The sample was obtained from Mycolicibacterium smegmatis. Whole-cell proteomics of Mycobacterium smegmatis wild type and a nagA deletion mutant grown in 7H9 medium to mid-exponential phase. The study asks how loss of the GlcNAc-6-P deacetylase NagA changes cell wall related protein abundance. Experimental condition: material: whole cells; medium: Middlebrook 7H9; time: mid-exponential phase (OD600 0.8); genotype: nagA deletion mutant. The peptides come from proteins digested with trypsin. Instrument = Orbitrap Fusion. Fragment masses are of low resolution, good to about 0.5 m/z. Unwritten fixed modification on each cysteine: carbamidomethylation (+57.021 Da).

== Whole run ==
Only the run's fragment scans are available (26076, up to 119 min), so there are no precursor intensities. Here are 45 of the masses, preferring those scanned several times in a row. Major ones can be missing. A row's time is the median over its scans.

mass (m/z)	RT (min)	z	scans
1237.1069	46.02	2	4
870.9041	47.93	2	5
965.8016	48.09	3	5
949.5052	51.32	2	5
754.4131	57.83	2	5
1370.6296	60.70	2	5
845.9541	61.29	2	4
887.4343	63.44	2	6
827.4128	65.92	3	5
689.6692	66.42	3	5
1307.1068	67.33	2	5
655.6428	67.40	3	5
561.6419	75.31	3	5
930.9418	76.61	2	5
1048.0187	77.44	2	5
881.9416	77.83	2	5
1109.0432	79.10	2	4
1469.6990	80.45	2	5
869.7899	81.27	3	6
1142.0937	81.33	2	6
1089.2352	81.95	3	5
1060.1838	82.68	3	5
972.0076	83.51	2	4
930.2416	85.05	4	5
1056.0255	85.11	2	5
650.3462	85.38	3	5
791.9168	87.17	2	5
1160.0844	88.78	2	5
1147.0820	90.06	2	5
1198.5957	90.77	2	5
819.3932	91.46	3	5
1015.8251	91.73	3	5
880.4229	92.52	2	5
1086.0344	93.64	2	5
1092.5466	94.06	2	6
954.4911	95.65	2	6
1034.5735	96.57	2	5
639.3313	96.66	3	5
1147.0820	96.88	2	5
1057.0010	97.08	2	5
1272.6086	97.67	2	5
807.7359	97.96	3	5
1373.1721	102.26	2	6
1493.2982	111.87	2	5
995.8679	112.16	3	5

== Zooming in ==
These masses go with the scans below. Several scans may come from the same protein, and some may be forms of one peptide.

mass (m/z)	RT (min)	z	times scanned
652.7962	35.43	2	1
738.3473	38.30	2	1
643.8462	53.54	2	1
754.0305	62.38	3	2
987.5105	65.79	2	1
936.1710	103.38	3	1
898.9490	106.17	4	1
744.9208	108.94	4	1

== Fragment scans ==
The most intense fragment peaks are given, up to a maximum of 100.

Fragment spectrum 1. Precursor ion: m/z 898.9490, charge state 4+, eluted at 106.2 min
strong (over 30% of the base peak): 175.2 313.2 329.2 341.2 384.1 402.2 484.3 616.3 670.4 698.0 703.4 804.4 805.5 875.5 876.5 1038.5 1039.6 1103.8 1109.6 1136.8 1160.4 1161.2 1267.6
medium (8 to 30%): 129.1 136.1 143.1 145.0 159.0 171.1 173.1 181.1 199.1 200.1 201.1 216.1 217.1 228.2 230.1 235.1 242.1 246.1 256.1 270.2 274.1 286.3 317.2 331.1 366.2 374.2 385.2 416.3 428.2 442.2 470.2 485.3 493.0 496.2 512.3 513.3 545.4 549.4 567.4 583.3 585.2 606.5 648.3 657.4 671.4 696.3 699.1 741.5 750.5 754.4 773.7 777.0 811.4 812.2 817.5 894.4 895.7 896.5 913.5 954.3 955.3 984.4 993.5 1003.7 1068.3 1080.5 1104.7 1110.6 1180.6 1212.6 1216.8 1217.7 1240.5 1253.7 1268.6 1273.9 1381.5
Peak assignments:
m/z 175.2: y_1+ +R
m/z 484.3: y_4+ +PLV
m/z 670.4: y_5+ +W
m/z 817.5: y_6+ +F
m/z 954.3: y_7+ +H
m/z 606.5: y_9++ +EQ
m/z 1003.7: y_16++
m/z 1068.3: y_17++ +E
m/z 1103.8: y_18++ +A
m/z 1160.4: y_19++ +I
m/z 1216.8: y_20++ +I
m/z 217.1: b_2+ +ES
m/z 199.1: b_2-H2O+
m/z 585.2: b_6-H2O+
m/z 246.1: a_3+
m/z 256.1: b_3-H2O+ or y_2-H2O+
m/z 274.1: b_3+ or y_2+
m/z 159.0: imm(W)
m/z 485.3: y_4+ isotope
m/z 671.4: y_5+ isotope
What it could be:
1. ESGLDTMVTNLIIAESQHEAIEEQHFWPLVR [98%]
Protein: Hemerythrin HHE cation binding region (MSMEI_6051, I7GAB3)

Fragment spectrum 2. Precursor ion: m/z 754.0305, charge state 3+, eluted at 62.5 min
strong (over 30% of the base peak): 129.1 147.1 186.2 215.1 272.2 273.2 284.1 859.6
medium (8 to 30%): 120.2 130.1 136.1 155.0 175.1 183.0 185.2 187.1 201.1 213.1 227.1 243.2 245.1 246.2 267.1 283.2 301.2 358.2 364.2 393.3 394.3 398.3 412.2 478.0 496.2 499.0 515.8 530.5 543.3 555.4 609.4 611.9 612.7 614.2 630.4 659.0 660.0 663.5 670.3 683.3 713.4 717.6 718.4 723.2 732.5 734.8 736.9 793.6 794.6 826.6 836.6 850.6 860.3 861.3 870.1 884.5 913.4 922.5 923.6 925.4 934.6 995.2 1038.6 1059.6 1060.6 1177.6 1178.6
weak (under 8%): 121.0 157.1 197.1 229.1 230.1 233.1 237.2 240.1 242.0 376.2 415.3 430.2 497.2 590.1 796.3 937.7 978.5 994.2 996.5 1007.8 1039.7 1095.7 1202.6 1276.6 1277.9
Peak assignments:
m/z 147.1: y_1+ +K
m/z 246.2: y_2+ +V
m/z 393.3: y_3+ +F
m/z 197.1: y_3++
m/z 609.4: y_5+ +SE
m/z 793.6: y_7+ +AL
m/z 922.5: y_8+ +E
m/z 1059.6: y_9+ +H
m/z 530.5: y_9++
m/z 611.9: y_10++ +Y
m/z 859.6: y_15++
m/z 243.2: b_2+ +LE
m/z 358.2: b_3+ +D
m/z 415.3: b_4+ +G
m/z 543.3: b_5+ +K
m/z 272.2: b_5++
m/z 1038.6: b_10+
m/z 734.8: b_13++ +YHE
m/z 826.6: b_15++ +AL
m/z 870.1: b_16++ +S
m/z 934.6: b_17++ +E
m/z 129.1: y_1-H2O+
m/z 229.1: y_2-NH3+
m/z 376.2: y_3-NH3+
m/z 215.1: a_2+
m/z 923.6: y_16++ or b_9+
m/z 120.2: imm(F)
m/z 136.1: imm(Y)
m/z 794.6: y_7+ isotope
m/z 1039.7: b_10+ isotope
m/z 1060.6: y_9+ isotope
What it could be:
1. LEDGKPGEPDYHEALSEFVK [99%]
Protein: Hemerythrin HHE cation binding region (MSMEI_6051, I7GAB3)

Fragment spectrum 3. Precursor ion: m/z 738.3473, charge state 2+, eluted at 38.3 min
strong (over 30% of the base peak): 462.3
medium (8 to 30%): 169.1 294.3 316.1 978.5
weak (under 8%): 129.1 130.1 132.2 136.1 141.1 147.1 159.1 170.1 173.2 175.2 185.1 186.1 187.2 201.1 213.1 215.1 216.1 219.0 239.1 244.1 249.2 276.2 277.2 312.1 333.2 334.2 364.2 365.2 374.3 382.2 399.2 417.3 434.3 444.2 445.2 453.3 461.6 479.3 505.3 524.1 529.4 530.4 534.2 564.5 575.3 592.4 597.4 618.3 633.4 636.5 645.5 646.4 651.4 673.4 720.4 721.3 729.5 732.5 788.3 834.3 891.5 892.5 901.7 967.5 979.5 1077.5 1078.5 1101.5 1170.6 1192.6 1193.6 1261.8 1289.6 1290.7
Peak assignments:
m/z 175.2: y_1+ +R
m/z 276.2: y_2+ +T
m/z 333.2: y_3+ +G
m/z 434.3: y_4+ +T
m/z 505.3: y_5+ +A
m/z 720.4: y_7+ +SQ
m/z 891.5: y_9+ +GN
m/z 978.5: y_10+ +S
m/z 1077.5: y_11+ +V
m/z 1192.6: y_12+ +D
m/z 1289.6: y_13+ +P
m/z 645.5: y_13++
m/z 399.2: b_3+ +WPD
m/z 316.1: y_3-NH3+
m/z 729.5: prec-H2O++
m/z 721.3: y_7+ isotope
m/z 892.5: y_9+ isotope
m/z 979.5: y_10+ isotope
m/z 1078.5: y_11+ isotope
m/z 1193.6: y_12+ isotope
m/z 1290.7: y_13+ isotope
What it could be:
1. WPDVSGNSQATGTR [99%]
Protein: 2-succinyl-5-enolpyruvyl-6-hydroxy-3-cyclohexene-1-carboxylate synthase (menD, A0QRG5)

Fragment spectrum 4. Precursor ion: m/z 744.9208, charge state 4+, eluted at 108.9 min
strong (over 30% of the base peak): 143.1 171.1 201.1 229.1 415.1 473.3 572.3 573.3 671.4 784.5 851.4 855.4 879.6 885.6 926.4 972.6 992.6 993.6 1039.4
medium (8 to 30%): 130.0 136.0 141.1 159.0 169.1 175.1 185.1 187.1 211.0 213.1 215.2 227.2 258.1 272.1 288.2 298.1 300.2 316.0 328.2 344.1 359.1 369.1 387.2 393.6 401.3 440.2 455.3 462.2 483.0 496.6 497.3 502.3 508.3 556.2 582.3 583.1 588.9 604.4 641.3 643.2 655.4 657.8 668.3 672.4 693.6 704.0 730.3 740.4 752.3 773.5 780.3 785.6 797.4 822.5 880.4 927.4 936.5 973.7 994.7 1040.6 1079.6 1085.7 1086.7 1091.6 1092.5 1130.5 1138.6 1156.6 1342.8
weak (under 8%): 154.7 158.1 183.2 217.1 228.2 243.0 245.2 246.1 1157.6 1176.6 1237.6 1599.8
Peak assignments:
m/z 175.1: y_1+ +R
m/z 288.2: y_2+ +I
m/z 473.3: y_4+ +NA
m/z 572.3: y_5+ +V
m/z 671.4: y_6+ +V
m/z 784.5: y_7+ +L
m/z 885.6: y_8+ +T
m/z 972.6: y_9+ +S
m/z 1085.7: y_10+ +L
m/z 1156.6: y_11+ +A
m/z 1342.8: y_13+ +GE
m/z 936.5: y_27+++
m/z 171.1: b_2+ +VA
m/z 300.2: b_3+ +E
m/z 556.2: b_6+ +AGK
m/z 879.6: b_9+ +PLL
m/z 440.2: b_9++
m/z 992.6: b_10+ +I
m/z 1091.6: b_11+ +V
m/z 704.0: b_14++ +AED
m/z 158.1: y_1-NH3+
m/z 455.3: y_4-H2O+
m/z 143.1: a_2+
m/z 272.1: a_3+
m/z 573.3: y_5+ isotope
m/z 672.4: y_6+ isotope
m/z 785.6: y_7+ isotope
m/z 880.4: b_9+ isotope
m/z 973.7: y_9+ isotope
m/z 993.6: b_10+ isotope
m/z 1086.7: y_10+ isotope
m/z 1092.5: b_11+ isotope
m/z 1157.6: y_11+ isotope
What it could be:
1. VAEAGKPLLIVAEDVEGEALSTLVVNAIR [99%]
Protein: Chaperonin GroEL 1 (groEL1, A0QSS4)

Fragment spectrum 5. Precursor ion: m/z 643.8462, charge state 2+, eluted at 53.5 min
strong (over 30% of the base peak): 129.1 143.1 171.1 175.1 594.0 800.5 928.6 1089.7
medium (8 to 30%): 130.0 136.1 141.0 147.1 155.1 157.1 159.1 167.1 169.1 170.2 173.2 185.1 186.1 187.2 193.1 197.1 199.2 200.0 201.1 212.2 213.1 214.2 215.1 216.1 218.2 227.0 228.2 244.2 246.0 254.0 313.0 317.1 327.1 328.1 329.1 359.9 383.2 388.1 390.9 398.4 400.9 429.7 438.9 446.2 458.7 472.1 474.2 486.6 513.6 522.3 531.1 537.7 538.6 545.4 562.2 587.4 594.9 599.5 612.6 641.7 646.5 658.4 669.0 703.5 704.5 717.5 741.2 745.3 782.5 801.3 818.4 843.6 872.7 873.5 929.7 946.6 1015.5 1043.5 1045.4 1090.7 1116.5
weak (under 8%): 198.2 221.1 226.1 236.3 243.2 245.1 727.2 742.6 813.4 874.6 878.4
Peak assignments:
m/z 175.1: y_1+ +R
m/z 474.2: y_3+ +WL
m/z 545.4: y_4+ +A
m/z 703.5: y_6+ +SA
m/z 800.5: y_7+ +P
m/z 400.9: y_7++
m/z 928.6: y_9+ +GA
m/z 1015.5: y_10+ +S
m/z 1116.5: y_11+ +T
m/z 171.1: b_2+ +AV
m/z 742.6: b_9+
m/z 813.4: b_10+ +A
m/z 157.1: y_1-H2O+
m/z 254.0: b_3-H2O+
m/z 143.1: a_2+
m/z 244.2: a_3+
m/z 159.1: imm(W)
m/z 801.3: y_7+ isotope
m/z 929.7: y_9+ isotope
What it could be:
1. AVTSGAPSAAWLR [99%]
Protein: 2-succinyl-5-enolpyruvyl-6-hydroxy-3-cyclohexene-1-carboxylate synthase (menD, A0QRG5)

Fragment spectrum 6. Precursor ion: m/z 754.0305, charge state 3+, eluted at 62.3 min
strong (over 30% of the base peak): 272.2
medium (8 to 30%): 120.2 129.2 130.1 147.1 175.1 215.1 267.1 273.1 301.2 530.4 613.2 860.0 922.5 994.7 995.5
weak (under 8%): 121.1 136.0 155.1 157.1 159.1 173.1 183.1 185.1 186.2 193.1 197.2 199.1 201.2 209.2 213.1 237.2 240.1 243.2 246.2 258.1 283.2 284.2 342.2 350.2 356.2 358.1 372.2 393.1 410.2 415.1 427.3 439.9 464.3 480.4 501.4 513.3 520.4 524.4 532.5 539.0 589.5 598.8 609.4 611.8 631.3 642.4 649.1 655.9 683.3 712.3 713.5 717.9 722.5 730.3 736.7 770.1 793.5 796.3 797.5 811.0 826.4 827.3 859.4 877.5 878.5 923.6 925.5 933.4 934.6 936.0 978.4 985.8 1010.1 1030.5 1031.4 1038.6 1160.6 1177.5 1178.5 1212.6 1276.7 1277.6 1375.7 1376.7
The same precursor as scan 2 and at about the same time. The peaks in common include scan 2's b_10+, y_1+, y_2+, y_3+, y_5+, y_7+, y_8+ and y_9++.
Peak assignments:
m/z 147.1: y_1+ +K
m/z 246.2: y_2+ +V
m/z 393.1: y_3+ +F
m/z 609.4: y_5+ +SE
m/z 722.5: y_6+ +L
m/z 793.5: y_7+ +A
m/z 922.5: y_8+ +E
m/z 530.4: y_9++ +H
m/z 717.9: y_12++ +PDY
m/z 811.0: y_14++ +GE
m/z 243.2: b_2+ +LE
m/z 358.1: b_3+ +D
m/z 415.1: b_4+ +G
m/z 272.2: b_5++ +K
m/z 1038.6: b_10+
m/z 129.2: y_1-H2O+
m/z 215.1: a_2+
m/z 120.2: imm(F)
m/z 136.0: imm(Y)
What it could be:
1. LEDGKPGEPDYHEALSEFVK [99%]
Protein: Hemerythrin HHE cation binding region (MSMEI_6051, I7GAB3)

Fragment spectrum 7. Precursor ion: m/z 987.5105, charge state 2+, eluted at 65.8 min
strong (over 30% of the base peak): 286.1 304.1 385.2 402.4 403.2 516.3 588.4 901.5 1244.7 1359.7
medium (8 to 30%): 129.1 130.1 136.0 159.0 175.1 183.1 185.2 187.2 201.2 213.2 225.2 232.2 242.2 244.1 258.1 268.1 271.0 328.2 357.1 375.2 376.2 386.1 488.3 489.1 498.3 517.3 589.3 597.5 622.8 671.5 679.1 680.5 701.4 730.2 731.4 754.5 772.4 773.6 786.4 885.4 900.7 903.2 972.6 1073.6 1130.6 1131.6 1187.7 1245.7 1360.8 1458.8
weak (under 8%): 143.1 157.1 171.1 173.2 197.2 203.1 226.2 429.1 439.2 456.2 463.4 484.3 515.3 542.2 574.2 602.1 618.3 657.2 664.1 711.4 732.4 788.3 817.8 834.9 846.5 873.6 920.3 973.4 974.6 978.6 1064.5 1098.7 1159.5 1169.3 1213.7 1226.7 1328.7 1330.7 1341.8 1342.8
Peak assignments:
m/z 402.4: y_3+ +RVK
m/z 517.3: y_4+ +D
m/z 588.4: y_5+ +A
m/z 701.4: y_6+ +I
m/z 772.4: y_7+ +A
m/z 901.5: y_8+ +E
m/z 972.6: y_9+ +A
m/z 1130.6: y_11+ +GT
m/z 1187.7: y_12+ +G
m/z 1244.7: y_13+ +G
m/z 622.8: y_13++
m/z 1359.7: y_14+ +D
m/z 680.5: y_14++
m/z 1458.8: y_15+ +V
m/z 786.4: y_16++ +I
m/z 203.1: b_2+ +DS
m/z 304.1: b_3+ +T
m/z 403.2: b_4+ +V
m/z 516.3: b_5+ +I
m/z 129.1: y_1-H2O+
m/z 754.5: y_7-H2O+
m/z 1226.7: y_13-H2O+
m/z 1341.8: y_14-H2O+
m/z 671.5: y_14-H2O++
m/z 185.2: b_2-H2O+
m/z 286.1: b_3-H2O+
m/z 498.3: b_5-H2O+
m/z 175.1: a_2+
m/z 375.2: a_4+
m/z 488.3: a_5+
m/z 974.6: a_11+
m/z 385.2: b_4-H2O+ or y_3-NH3+
m/z 730.2: b_7+ or y_15++
m/z 1073.6: y_10+ or b_12+
m/z 978.6: prec-H2O++
m/z 589.3: y_5+ isotope
m/z 973.4: y_9+ isotope
m/z 1131.6: y_11+ isotope
m/z 1245.7: y_13+ isotope
m/z 1360.8: y_14+ isotope
What it could be:
1. DSTVIVDGGGTAEAIADRVK [99%]
Protein: Chaperonin GroEL 1 (groEL1, A0QSS4)

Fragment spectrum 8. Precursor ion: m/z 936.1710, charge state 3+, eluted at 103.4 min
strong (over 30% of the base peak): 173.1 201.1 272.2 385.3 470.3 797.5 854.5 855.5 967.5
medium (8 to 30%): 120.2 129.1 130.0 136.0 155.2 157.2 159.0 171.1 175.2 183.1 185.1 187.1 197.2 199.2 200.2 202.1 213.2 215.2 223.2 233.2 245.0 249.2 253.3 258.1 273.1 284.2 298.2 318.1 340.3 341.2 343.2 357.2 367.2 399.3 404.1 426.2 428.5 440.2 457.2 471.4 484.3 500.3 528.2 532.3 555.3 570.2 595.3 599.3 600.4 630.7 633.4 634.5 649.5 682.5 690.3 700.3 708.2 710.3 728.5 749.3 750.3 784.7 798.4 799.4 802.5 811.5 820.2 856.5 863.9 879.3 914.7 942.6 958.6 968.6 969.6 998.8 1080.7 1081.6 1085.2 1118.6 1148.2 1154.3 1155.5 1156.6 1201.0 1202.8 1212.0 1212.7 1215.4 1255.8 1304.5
Peak assignments:
m/z 175.2: y_1+ +R
m/z 470.3: y_4+ +PTP
m/z 599.3: y_5+ +E
m/z 700.3: y_6+ +T
m/z 797.5: y_7+ +P
m/z 854.5: y_8+ +G
m/z 967.5: y_9+ +I
m/z 1080.7: y_10+ +L
m/z 201.1: b_2+ +TV
m/z 385.3: b_4+ +AL
m/z 555.3: b_6+ +IG
m/z 634.5: b_12++
m/z 863.9: b_17++
m/z 183.1: b_2-H2O+
m/z 367.2: b_4-H2O+
m/z 173.1: a_2+
m/z 357.2: a_4+
m/z 272.2: y_2+ or b_3+
m/z 120.2: imm(F)
m/z 471.4: y_4+ isotope
m/z 798.4: y_7+ isotope
m/z 968.6: y_9+ isotope
What it could be:
1. TVALIGDLTFVHDSSGLLIGPTEPTPR [99%]
Protein: 2-succinyl-5-enolpyruvyl-6-hydroxy-3-cyclohexene-1-carboxylate synthase (menD, A0QRG5)

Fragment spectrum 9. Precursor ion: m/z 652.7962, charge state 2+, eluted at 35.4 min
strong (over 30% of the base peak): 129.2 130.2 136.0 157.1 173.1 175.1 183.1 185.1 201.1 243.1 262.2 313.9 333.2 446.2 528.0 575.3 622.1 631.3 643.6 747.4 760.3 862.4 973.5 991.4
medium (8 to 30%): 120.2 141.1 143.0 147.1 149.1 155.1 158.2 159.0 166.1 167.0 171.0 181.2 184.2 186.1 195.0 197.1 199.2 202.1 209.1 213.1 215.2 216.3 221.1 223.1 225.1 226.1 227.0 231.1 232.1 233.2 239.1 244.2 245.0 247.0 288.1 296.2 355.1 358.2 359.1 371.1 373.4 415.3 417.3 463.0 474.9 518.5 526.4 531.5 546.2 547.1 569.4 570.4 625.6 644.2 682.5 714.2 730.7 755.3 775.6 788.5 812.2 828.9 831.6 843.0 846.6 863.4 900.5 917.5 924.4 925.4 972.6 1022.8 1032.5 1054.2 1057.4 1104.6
Peak assignments:
m/z 147.1: y_1+ +K
m/z 262.2: y_2+ +D
m/z 333.2: y_3+ +A
m/z 446.2: y_4+ +L
m/z 575.3: y_5+ +E
m/z 747.4: y_7+ +GD
m/z 862.4: y_8+ +D
m/z 991.4: y_9+ +E
m/z 1104.6: y_10+ +L
m/z 201.1: b_2+ +EA
m/z 183.1: b_2-H2O+
m/z 296.2: b_3-H2O+
m/z 173.1: a_2+
m/z 643.6: prec-H2O++
m/z 863.4: y_8+ isotope
What it could be:
1. EALEDGDELADK [99%]
Protein: Hemerythrin HHE cation binding region (MSMEI_6051, I7GAB3)

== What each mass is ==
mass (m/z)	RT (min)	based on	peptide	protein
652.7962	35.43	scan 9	EALEDGDELADK	Hemerythrin HHE cation binding region (I7GAB3)
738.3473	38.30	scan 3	WPDVSGNSQATGTR	menD
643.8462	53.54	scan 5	AVTSGAPSAAWLR	menD
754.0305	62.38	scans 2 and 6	LEDGKPGEPDYHEALSEFVK	Hemerythrin HHE cation binding region (I7GAB3)
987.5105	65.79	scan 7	DSTVIVDGGGTAEAIADRVK	groEL1
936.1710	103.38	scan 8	TVALIGDLTFVHDSSGLLIGPTEPTPR	menD
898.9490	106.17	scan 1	ESGLDTMVTNLIIAESQHEAIEEQHFWPLVR	Hemerythrin HHE cation binding region (I7GAB3)
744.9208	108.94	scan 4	VAEAGKPLLIVAEDVEGEALSTLVVNAIR	groEL1

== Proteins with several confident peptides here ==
- Scans 1, 2, 6 and 9: 3 peptides of Hemerythrin HHE cation binding region (MSMEI_6051, I7GAB3). These scans cover residues 32-74 and 89-108 of its 194 residues.
- Scans 3, 5 and 8: 3 peptides of 2-succinyl-5-enolpyruvyl-6-hydroxy-3-cyclohexene-1-carboxylate synthase (menD, A0QRG5). These scans cover residues 308-334 and 426-452 of its 546 residues.
- Scans 4 and 7: 2 peptides of Chaperonin GroEL 1 (groEL1, A0QSS4). These scans cover residues 238-266 and 326-345 of its 540 residues.